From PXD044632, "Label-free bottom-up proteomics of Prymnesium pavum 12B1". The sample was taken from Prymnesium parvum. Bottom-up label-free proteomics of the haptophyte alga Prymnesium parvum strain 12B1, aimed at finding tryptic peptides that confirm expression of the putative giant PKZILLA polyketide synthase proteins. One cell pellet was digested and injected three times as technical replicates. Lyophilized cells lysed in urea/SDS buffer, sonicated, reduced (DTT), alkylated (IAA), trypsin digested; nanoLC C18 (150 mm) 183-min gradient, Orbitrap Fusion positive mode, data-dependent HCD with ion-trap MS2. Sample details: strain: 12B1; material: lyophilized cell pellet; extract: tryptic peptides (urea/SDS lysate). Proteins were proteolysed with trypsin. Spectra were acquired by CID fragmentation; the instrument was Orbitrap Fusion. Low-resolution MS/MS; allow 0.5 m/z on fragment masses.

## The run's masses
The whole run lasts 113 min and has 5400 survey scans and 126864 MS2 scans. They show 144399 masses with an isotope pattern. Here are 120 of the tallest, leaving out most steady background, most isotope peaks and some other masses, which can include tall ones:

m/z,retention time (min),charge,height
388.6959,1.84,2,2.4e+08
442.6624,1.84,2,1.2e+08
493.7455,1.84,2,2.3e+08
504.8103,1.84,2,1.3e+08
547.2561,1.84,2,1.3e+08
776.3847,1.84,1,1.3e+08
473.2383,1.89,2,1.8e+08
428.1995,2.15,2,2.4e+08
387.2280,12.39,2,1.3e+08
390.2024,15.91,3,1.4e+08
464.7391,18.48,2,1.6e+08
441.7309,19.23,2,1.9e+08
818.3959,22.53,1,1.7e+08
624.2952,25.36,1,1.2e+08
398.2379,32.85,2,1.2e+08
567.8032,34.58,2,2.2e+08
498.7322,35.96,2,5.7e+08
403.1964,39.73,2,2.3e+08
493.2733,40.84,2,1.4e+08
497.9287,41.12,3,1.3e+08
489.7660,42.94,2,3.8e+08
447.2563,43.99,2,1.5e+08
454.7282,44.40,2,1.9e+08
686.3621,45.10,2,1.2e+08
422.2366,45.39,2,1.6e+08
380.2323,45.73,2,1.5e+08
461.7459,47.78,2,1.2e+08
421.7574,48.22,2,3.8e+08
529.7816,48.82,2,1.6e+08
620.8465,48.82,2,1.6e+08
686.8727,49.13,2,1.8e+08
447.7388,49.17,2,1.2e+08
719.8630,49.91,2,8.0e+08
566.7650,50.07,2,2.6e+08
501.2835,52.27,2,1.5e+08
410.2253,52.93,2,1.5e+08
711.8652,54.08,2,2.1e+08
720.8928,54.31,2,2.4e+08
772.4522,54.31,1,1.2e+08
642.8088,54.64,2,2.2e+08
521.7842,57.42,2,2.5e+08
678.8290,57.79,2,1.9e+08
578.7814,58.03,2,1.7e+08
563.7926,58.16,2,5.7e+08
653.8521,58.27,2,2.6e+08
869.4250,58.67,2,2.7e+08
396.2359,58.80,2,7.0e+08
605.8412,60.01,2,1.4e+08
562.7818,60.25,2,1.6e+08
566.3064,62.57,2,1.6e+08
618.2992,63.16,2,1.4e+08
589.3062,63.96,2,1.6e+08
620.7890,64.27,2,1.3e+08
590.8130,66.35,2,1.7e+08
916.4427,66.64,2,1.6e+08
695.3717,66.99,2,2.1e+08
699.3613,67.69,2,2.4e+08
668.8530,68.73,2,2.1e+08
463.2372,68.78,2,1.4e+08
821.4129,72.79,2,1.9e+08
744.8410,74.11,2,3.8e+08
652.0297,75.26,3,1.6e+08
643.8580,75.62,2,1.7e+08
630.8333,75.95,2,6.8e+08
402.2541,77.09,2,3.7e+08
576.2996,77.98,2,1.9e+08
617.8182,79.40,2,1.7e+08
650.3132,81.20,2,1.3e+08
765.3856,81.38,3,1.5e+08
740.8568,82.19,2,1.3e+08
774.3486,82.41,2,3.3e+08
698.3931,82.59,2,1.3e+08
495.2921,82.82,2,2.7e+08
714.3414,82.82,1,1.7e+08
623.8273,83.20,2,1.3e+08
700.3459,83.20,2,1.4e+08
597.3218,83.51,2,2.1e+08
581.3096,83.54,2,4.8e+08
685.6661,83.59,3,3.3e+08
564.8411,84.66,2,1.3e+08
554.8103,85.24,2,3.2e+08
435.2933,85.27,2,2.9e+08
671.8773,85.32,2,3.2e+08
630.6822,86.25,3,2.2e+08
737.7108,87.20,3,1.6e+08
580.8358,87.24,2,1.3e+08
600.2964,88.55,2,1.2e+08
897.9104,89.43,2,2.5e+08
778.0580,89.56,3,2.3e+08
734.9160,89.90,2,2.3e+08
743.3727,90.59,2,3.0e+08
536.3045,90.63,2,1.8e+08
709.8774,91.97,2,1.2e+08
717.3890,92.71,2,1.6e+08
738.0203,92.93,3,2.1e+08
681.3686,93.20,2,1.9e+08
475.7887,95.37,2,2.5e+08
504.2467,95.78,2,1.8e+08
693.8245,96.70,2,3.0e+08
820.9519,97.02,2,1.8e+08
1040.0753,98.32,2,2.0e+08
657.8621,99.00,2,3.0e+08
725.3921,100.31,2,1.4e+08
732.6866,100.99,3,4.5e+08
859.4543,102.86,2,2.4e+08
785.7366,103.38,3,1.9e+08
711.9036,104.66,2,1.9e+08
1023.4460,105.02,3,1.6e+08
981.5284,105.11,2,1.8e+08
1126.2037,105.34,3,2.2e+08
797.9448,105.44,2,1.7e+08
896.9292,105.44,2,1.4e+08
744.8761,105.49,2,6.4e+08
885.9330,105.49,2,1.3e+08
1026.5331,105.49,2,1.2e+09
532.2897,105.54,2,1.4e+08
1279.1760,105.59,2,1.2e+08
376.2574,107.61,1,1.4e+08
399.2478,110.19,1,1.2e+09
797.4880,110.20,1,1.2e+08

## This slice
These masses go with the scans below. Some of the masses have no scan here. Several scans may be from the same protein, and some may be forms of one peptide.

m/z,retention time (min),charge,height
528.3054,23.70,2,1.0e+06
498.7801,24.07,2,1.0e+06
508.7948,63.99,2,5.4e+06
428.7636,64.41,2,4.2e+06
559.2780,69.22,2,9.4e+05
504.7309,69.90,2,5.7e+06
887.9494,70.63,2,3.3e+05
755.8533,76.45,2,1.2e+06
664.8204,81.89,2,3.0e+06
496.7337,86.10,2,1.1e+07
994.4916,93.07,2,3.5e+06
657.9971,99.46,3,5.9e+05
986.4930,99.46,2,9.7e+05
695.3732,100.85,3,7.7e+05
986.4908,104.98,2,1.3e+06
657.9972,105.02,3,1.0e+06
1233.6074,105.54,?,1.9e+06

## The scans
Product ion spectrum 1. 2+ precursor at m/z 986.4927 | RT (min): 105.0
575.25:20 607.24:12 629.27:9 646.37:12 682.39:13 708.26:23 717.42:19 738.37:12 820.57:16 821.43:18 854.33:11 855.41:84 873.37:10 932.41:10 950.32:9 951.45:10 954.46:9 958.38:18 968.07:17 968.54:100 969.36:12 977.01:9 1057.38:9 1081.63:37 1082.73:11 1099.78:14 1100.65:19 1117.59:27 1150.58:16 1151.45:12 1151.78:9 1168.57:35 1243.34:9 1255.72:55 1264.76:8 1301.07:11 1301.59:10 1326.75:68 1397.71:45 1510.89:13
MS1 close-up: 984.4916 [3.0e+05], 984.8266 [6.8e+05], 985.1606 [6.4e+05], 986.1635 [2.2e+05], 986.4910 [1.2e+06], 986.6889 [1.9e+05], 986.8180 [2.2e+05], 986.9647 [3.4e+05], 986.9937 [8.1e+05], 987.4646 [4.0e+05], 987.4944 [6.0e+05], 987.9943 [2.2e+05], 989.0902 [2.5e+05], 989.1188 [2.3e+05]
Match: M[Oxidation]LSNLAASSIIFTNSMAGK (firm, 99%)
Source protein: Glutathione transferase (AB1Y20_019541, A0AB34JRC4)
Annotated peaks: 575.25 [b5], 607.24 [y6], 629.27 [b6-NH3], 646.37 [b6], 708.26 [y7], 717.42 [b7], 855.41 [y8], 873.37 [b9-H2O], 951.45 [y9-NH3], 968.54 [y9], 969.36 [y9 isotope], 1081.63 [y10], 1082.73 [y10 isotope], 1100.65 [b11-NH3], 1117.59 [b11], 1150.58 [y11-H2O], 1151.45 [y11-H2O isotope], 1168.57 [y11], 1255.72 [y12], 1264.76 [b12], 1326.75 [y13], 1397.71 [y14], 1510.89 [y15]

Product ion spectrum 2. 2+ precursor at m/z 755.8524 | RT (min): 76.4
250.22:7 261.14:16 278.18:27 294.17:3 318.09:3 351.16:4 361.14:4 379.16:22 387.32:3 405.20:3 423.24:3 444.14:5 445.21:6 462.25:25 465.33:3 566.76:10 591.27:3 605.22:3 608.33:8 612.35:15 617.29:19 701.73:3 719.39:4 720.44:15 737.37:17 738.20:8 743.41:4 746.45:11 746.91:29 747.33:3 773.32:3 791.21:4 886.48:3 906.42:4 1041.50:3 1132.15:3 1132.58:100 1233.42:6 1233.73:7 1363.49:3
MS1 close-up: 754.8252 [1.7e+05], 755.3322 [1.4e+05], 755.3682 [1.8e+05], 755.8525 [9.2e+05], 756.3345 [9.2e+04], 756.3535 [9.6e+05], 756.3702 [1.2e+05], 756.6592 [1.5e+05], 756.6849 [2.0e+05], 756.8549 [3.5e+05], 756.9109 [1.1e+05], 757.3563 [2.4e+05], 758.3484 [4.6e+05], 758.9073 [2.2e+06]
Match: NYTPEGEPSLFEK (good, 90%)
Source protein: asparagine--tRNA ligase (AB1Y20_001835, A0AB34KAM8)
Annotated peaks: 250.22 [a2], 261.14 [b2-NH3], 278.18 [b2], 351.16 [a3], 361.14 [b3-H2O], 379.16 [b3], 405.20 [y3-H2O], 423.24 [y3], 566.76 [y10++], 605.22 [b5], 608.33 [y11-H2O++], 617.29 [y11++], 720.44 [y6], 746.91 [precursor-H2O++], 773.32 [b7-H2O], 791.21 [b7], 906.42 [y8], 1132.58 [y10], 1233.73 [y11]

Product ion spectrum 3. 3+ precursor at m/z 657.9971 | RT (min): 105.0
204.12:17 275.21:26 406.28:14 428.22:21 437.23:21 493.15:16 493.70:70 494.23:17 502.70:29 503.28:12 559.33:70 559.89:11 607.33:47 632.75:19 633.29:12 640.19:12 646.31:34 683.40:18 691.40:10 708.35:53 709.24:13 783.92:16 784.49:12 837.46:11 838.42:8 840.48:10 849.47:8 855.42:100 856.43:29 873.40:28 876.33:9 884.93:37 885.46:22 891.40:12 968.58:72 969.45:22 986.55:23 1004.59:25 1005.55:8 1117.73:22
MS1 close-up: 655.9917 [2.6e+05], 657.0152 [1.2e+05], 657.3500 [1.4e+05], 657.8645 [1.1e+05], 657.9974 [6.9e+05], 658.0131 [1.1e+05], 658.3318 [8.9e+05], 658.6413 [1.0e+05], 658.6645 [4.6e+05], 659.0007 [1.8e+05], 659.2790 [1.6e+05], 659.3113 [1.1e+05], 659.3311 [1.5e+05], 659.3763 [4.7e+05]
Same neutral mass as scan 1, in a different charge state and at about the same time. Recurring here: scan 1's b6, b11, y6, y7, y8 and y9.
Match: M[Oxidation]LSNLAASSIIFTNSMAGK (firm, 99%)
Source protein: Glutathione transferase (AB1Y20_019541, A0AB34JRC4)
Annotated peaks: 204.12 [y2], 275.21 [y3], 406.28 [y4], 428.22 [y8++], 437.23 [b9-H2O++], 493.15 [y5], 502.70 [b10++], 559.33 [b11++], 607.33 [y6], 632.75 [b12++], 646.31 [b6], 683.40 [b13++], 708.35 [y7], 709.24 [y7 isotope], 783.92 [b15++], 837.46 [y8-H2O], 840.48 [b16-H2O++], 849.47 [b16++], 855.42 [y8], 873.40 [b9-H2O], 884.93 [b17++], 891.40 [b9], 968.58 [y9], 969.45 [y9 isotope], 986.55 [b10-H2O], 1004.59 [b10], 1005.55 [b10 isotope], 1117.73 [b11]

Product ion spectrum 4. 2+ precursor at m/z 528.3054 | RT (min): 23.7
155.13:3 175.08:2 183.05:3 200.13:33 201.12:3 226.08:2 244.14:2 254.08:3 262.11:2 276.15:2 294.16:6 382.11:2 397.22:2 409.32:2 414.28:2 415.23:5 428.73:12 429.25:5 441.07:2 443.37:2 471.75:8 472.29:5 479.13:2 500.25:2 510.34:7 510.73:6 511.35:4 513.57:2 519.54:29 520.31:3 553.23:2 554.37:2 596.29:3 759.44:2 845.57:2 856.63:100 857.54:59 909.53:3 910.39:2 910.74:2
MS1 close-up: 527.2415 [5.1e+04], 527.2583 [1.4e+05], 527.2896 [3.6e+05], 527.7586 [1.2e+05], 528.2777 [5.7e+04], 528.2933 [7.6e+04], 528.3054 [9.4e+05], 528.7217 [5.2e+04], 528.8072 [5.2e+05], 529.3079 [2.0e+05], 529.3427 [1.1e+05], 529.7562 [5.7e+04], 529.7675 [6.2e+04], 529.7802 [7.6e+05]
Match: AKPGEIVVDK (firm, 99%)
Source protein: Isochorismatase-like domain-containing protein (AB1Y20_012845, A0AB34ILW5)
Annotated peaks: 183.05 [b2-NH3], 200.13 [b2], 244.14 [y2-H2O], 262.11 [y2], 428.73 [y8++], 519.54 [precursor-H2O++], 596.29 [b6], 759.44 [y7], 856.63 [y8], 857.54 [y8 isotope], 909.53 [b9], 910.39 [b9 isotope]

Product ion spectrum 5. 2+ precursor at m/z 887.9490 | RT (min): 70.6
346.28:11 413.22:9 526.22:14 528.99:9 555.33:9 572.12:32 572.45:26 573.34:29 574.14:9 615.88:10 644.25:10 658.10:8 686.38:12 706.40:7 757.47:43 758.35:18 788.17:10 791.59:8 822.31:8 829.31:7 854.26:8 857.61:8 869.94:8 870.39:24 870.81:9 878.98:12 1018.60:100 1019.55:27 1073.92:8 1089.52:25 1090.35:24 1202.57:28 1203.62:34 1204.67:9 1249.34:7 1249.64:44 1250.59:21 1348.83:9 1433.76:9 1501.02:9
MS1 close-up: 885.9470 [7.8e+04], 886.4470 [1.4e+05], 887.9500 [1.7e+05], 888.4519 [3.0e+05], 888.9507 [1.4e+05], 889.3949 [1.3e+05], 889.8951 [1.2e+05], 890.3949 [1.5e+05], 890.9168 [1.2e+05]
Match: LALEVC[Carbamidomethyl]APASSASTAAAGK (good, 90%)
Source protein: Telomeric repeat-binding factor 2-interacting protein 1 (AB1Y20_004178, A0AB34J9H6)
Annotated peaks: 346.28 [y4], 686.38 [b6], 757.47 [b7], 758.35 [b7 isotope], 878.98 [precursor-H2O++], 1018.60 [y12], 1019.55 [y12 isotope], 1089.52 [y13], 1249.64 [y14], 1250.59 [y14 isotope], 1348.83 [y15]

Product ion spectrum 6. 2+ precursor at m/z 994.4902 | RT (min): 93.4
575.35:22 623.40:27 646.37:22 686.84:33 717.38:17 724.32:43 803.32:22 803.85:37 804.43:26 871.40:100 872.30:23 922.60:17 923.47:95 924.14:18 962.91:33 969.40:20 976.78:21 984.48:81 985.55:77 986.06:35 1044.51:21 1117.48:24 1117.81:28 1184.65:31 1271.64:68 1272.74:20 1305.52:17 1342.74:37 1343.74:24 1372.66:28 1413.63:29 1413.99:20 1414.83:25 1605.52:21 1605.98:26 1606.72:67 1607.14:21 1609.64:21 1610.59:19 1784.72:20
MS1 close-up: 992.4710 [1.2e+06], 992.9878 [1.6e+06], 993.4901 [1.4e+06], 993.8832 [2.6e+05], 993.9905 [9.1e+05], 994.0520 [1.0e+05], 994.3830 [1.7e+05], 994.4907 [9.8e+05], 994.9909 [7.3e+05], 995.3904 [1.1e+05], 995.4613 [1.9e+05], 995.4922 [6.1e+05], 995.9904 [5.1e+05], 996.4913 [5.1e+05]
Relative to scan 1, the neutral mass is about 15.99 Da heavier. The peaks in common include scan 1's b5, b6, b7 and b11. Moved by the same mass: scan 1's y6 to 623.40, y7 to 724.32, y8 to 871.40, y9 to 984.48, y11 to 1184.65.
Match: M[Oxidation]LSNLAASSIIFTNSM[Oxidation]AGK (firm, 99%)
Source protein: Glutathione transferase (AB1Y20_019541, A0AB34JRC4)
Annotated peaks: 575.35 [b5], 623.40 [y6], 646.37 [b6], 717.38 [b7], 724.32 [y7], 804.43 [b8], 871.40 [y8], 872.30 [y8 isotope], 984.48 [y9], 1117.48 [b11], 1184.65 [y11], 1271.64 [y12], 1272.74 [y12 isotope], 1342.74 [y13], 1343.74 [y13 isotope], 1413.63 [y14]

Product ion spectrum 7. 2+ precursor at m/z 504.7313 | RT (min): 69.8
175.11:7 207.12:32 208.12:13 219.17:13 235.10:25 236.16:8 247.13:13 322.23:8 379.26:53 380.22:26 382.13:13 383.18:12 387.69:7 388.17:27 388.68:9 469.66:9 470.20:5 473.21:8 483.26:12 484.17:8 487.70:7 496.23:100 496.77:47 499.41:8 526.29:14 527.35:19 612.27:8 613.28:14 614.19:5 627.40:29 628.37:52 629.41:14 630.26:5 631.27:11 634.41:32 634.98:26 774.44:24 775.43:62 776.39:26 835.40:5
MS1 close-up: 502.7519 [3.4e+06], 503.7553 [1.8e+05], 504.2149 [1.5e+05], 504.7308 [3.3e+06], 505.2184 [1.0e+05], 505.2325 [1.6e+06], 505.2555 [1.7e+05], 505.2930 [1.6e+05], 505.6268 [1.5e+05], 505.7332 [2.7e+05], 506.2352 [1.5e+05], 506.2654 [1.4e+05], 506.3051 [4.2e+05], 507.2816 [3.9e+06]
Match: AYM[Oxidation]TFGFR (firm, 99%)
Source protein: Glutathione transferase (AB1Y20_019541, A0AB34JRC4)
Annotated peaks: 175.11 [y1], 207.12 [a2], 235.10 [b2], 322.23 [y2], 379.26 [y3], 382.13 [b3], 387.69 [y6++], 483.26 [b4], 526.29 [y4], 612.27 [b5-H2O], 627.40 [y5], 630.26 [b5], 774.44 [y6]

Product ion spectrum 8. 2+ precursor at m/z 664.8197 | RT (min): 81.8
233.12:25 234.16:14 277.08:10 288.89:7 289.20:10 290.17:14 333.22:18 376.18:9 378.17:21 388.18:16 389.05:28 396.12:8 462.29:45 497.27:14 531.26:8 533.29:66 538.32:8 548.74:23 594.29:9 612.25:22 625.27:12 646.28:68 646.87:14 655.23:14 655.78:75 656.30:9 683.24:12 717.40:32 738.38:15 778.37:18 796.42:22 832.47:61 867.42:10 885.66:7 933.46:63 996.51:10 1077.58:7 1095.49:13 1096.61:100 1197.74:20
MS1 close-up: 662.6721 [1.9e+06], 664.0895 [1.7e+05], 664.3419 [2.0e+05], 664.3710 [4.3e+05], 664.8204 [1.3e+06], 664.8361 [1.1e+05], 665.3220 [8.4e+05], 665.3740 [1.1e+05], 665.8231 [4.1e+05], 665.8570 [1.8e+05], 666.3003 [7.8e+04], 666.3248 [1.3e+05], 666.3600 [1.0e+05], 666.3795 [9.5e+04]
Match: MTYTDAIAEVSK (firm, 99%)
Source protein: asparagine--tRNA ligase (AB1Y20_001835, A0AB34KAM8)
Annotated peaks: 233.12 [b2], 234.16 [y2], 333.22 [y3], 378.17 [b3-H2O], 396.12 [b3], 462.29 [y4], 497.27 [b4], 533.29 [y5], 548.74 [y10++], 594.29 [b5-H2O], 612.25 [b5], 646.28 [y6], 655.78 [precursor-H2O++], 683.24 [b6], 717.40 [y7], 778.37 [b7-H2O], 796.42 [b7], 832.47 [y8], 867.42 [b8], 933.46 [y9], 996.51 [b9], 1077.58 [b10-H2O], 1095.49 [b10], 1096.61 [y10], 1197.74 [y11]

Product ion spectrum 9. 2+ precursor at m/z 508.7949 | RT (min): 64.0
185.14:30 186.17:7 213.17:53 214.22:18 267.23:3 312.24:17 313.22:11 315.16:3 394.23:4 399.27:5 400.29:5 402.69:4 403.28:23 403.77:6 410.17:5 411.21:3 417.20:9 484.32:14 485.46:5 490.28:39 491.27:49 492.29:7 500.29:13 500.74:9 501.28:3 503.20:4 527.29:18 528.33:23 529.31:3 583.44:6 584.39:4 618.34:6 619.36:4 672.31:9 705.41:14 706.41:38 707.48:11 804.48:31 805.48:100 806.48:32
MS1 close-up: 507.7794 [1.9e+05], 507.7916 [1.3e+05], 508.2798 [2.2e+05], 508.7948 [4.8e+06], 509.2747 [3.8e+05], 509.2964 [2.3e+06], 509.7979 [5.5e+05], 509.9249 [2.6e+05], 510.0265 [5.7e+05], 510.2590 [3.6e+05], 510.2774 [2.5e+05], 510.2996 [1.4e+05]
Match: LVVSQPFAR (firm, 99%)
Source protein: asparagine--tRNA ligase (AB1Y20_001835, A0AB34KAM8)
Annotated peaks: 185.14 [a2], 213.17 [b2], 312.24 [b3], 399.27 [b4], 402.69 [y7++], 490.28 [y4], 527.29 [b5], 618.34 [y5], 705.41 [y6], 804.48 [y7]

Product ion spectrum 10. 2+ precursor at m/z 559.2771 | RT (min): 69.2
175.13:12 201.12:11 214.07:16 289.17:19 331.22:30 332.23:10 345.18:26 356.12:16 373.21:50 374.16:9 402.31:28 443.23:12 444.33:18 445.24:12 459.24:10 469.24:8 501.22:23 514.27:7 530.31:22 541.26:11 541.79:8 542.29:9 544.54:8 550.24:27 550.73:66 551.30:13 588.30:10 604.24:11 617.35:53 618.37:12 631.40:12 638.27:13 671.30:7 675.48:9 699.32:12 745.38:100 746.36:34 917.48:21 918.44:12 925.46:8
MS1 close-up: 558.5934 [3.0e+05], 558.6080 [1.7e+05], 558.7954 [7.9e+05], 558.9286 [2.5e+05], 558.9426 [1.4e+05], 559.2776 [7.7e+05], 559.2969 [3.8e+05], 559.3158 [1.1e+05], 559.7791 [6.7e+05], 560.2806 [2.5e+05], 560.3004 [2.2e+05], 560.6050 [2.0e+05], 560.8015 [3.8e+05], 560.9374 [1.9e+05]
Match: WWQSGALNR (firm, 99%)
Source protein: Isochorismatase-like domain-containing protein (AB1Y20_012845, A0AB34ILW5)
Annotated peaks: 175.13 [y1], 289.17 [y2], 345.18 [a2], 373.21 [b2], 374.16 [b2 isotope], 402.31 [y3], 501.22 [b3], 530.31 [y5], 550.73 [precursor-H2O++], 588.30 [b4], 617.35 [y6], 618.37 [y6 isotope], 699.32 [b6-NH3], 745.38 [y7], 746.36 [y7 isotope], 925.46 [b8-H2O]

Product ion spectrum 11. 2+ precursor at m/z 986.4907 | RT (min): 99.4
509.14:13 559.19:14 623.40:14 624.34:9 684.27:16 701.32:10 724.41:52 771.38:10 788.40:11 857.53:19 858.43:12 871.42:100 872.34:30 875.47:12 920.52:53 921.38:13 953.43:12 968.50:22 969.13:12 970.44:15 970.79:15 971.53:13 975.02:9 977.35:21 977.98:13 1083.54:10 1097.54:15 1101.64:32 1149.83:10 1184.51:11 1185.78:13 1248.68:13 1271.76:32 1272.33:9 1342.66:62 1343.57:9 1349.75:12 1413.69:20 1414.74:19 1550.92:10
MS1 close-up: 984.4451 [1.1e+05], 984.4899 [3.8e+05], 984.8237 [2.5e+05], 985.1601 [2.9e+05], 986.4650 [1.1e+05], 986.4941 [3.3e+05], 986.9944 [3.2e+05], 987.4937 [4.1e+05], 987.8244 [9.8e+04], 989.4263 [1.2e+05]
Compared with scan 6, this peptide measures about 16.00 Da lighter. Recurring here: scan 6's y6, y7, y8, y11, y12, y13 and y14. Shifted by that mass: that scan's b5 to 559.19, b7 to 701.32, b8 to 788.40, b11 to 1101.64.
Match: MLSNLAASSIIFTNSM[Oxidation]AGK (firm, 99%)
Source protein: Glutathione transferase (AB1Y20_019541, A0AB34JRC4)
Annotated peaks: 509.14 [y5], 559.19 [b5], 623.40 [y6], 684.27 [b7-NH3], 701.32 [b7], 724.41 [y7], 771.38 [b8-NH3], 788.40 [b8], 857.53 [b9-H2O], 871.42 [y8], 872.34 [y8 isotope], 875.47 [b9], 970.44 [b10-H2O], 977.35 [precursor-H2O++], 1083.54 [b11-H2O], 1097.54 [y10], 1101.64 [b11], 1184.51 [y11], 1248.68 [b12], 1271.76 [y12], 1342.66 [y13], 1343.57 [y13 isotope], 1349.75 [b13], 1413.69 [y14], 1414.74 [y14 isotope], 1550.92 [b15]

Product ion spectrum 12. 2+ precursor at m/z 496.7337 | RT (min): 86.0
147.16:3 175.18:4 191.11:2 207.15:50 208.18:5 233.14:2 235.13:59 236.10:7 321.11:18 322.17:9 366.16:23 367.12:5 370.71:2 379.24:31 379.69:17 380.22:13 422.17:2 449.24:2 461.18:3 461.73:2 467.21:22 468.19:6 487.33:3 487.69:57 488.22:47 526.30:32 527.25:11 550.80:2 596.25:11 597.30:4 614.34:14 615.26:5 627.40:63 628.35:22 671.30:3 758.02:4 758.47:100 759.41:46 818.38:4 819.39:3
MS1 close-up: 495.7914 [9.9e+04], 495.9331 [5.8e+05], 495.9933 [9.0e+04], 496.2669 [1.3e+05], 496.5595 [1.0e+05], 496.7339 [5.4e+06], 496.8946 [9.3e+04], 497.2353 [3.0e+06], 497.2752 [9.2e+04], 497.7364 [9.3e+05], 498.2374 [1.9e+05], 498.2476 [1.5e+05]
Relative to scan 7, this peptide measures about 16.00 Da lighter. The peaks in common include scan 7's b2, y1, y3, y4 and y5. Moved by the same mass, divided by the ion's charge: that scan's b3 to 366.16, b4 to 467.21, b5 to 614.34, y6 to 758.47, y6++ to 379.69.
Match: AYMTFGFR (firm, 99%)
Source protein: Glutathione transferase (AB1Y20_019541, A0AB34JRC4)
Annotated peaks: 175.18 [y1], 207.15 [a2], 235.13 [b2], 366.16 [b3], 367.12 [b3 isotope], 370.71 [y6-H2O++], 379.24 [y3], 379.69 [y6++], 449.24 [b4-H2O], 461.18 [y7++], 467.21 [b4], 468.19 [b4 isotope], 487.69 [precursor-H2O++], 526.30 [y4], 527.25 [y4 isotope], 596.25 [b5-H2O], 614.34 [b5], 615.26 [b5 isotope], 627.40 [y5], 628.35 [y5 isotope], 671.30 [b6], 758.47 [y6], 759.41 [y6 isotope], 818.38 [b7]

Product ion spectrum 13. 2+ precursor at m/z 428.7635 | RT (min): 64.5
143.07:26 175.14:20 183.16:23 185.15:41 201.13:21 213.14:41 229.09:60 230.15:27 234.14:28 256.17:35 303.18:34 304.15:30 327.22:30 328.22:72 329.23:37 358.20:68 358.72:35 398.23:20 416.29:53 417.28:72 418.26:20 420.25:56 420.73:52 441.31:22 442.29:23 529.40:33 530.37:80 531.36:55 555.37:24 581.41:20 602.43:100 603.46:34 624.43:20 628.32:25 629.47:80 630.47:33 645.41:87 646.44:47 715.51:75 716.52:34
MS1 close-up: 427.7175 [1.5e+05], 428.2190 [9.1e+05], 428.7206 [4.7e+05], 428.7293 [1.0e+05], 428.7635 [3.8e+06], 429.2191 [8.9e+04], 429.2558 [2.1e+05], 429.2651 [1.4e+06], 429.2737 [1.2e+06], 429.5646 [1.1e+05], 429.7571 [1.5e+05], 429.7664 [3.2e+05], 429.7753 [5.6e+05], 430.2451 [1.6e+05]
Match: LDVLLQR (good, 85%)
Source protein: asparagine--tRNA ligase (AB1Y20_001835, A0AB34KAM8)
Annotated peaks: 175.14 [y1], 201.13 [a2], 229.09 [b2], 303.18 [y2], 328.22 [b3], 398.23 [y3-H2O], 416.29 [y3], 441.31 [b4], 529.40 [y4], 628.32 [y5]

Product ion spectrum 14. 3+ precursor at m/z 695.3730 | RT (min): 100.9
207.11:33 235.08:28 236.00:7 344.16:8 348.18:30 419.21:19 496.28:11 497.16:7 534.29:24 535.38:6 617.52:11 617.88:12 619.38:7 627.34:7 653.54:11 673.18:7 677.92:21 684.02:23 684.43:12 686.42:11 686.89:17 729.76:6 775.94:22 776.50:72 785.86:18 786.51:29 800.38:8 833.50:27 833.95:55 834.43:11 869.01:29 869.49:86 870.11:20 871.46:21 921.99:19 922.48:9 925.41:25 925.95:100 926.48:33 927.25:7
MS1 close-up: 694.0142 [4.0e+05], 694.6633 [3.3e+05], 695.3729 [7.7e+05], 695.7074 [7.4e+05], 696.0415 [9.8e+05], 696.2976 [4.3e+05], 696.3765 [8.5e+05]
Match: SFLADPANDYLPGPLPLKR (good, 90%)
Source protein: DJ-1/PfpI domain-containing protein (AB1Y20_009498, A0AB34K580)
Annotated peaks: 207.11 [a2], 235.08 [b2], 348.18 [b3], 419.21 [b4], 496.28 [y4-NH3 or y9++], 534.29 [b5], 535.38 [b5 isotope], 617.52 [y17+++], 684.43 [b7-H2O], 729.76 [b14++], 775.94 [y14++], 786.51 [b15++], 833.50 [y15++], 869.01 [y16++], 925.95 [y17++]

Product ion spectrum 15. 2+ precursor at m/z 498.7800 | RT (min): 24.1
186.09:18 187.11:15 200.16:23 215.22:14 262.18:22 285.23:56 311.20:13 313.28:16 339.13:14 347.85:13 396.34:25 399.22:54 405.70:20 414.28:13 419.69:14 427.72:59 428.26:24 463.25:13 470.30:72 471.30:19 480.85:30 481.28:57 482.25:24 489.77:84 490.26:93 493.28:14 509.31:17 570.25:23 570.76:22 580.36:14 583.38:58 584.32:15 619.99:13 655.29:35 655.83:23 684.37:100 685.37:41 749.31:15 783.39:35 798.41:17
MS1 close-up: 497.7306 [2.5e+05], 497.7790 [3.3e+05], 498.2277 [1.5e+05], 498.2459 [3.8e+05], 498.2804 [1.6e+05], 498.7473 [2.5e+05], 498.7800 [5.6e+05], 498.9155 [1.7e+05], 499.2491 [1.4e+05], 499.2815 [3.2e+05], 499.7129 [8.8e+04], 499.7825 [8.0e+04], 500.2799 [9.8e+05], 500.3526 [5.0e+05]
Match: AAGLTIAHSR (firm, 99%)
Source protein: Isochorismatase-like domain-containing protein (AB1Y20_012845, A0AB34ILW5)
Annotated peaks: 200.16 [b3], 262.18 [y2], 285.23 [a4], 313.28 [b4], 396.34 [b5-H2O], 399.22 [y3], 414.28 [b5], 427.72 [y8++], 470.30 [y4], 471.30 [y4 isotope], 489.77 [precursor-H2O++], 509.31 [b6-H2O], 580.36 [b7-H2O], 583.38 [y5], 584.32 [y5 isotope], 684.37 [y6], 685.37 [y6 isotope]

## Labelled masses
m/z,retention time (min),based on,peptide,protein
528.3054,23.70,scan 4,AKPGEIVVDK,Isochorismatase-like domain-containing protein (A0AB34ILW5)
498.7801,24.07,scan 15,AAGLTIAHSR,Isochorismatase-like domain-containing protein (A0AB34ILW5)
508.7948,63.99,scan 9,LVVSQPFAR,asparagine--tRNA ligase (A0AB34KAM8)
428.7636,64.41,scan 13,LDVLLQR,asparagine--tRNA ligase (A0AB34KAM8)
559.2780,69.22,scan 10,WWQSGALNR,Isochorismatase-like domain-containing protein (A0AB34ILW5)
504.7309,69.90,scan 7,AYM[Oxidation]TFGFR,Glutathione transferase (A0AB34JRC4)
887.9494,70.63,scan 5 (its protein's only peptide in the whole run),LALEVC[Carbamidomethyl]APASSASTAAAGK,Telomeric repeat-binding factor 2-interacting protein 1 (A0AB34J9H6) (rests on one peptide)
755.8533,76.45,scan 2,NYTPEGEPSLFEK,asparagine--tRNA ligase (A0AB34KAM8)
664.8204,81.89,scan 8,MTYTDAIAEVSK,asparagine--tRNA ligase (A0AB34KAM8)
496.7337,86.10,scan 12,AYMTFGFR,Glutathione transferase (A0AB34JRC4)
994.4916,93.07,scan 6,M[Oxidation]LSNLAASSIIFTNSM[Oxidation]AGK,Glutathione transferase (A0AB34JRC4)
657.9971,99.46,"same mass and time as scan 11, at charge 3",MLSNLAASSIIFTNSM[Oxidation]AGK,Glutathione transferase (A0AB34JRC4)
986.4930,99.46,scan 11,MLSNLAASSIIFTNSM[Oxidation]AGK,Glutathione transferase (A0AB34JRC4)
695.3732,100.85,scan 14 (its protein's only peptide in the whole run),SFLADPANDYLPGPLPLKR,DJ-1/PfpI domain-containing protein (A0AB34K580) (rests on one peptide)
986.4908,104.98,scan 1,M[Oxidation]LSNLAASSIIFTNSMAGK,Glutathione transferase (A0AB34JRC4)
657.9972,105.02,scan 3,M[Oxidation]LSNLAASSIIFTNSMAGK,Glutathione transferase (A0AB34JRC4)
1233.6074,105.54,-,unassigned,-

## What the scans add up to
- Scans 1, 3, 6, 7, 11 and 12: 2 peptides of Glutathione transferase (AB1Y20_019541, A0AB34JRC4). These scans cover residues 1-27 of its 117 residues.
- Scans 2, 8, 9 and 13: 4 peptides of asparagine--tRNA ligase (AB1Y20_001835, A0AB34KAM8). These scans cover residues 456-468, 471-491 and 574-580 of its 640 residues.
- Scans 4, 10 and 15: 3 peptides of Isochorismatase-like domain-containing protein (AB1Y20_012845, A0AB34ILW5). These scans cover residues 23-31, 115-124 and 152-161 of its 265 residues.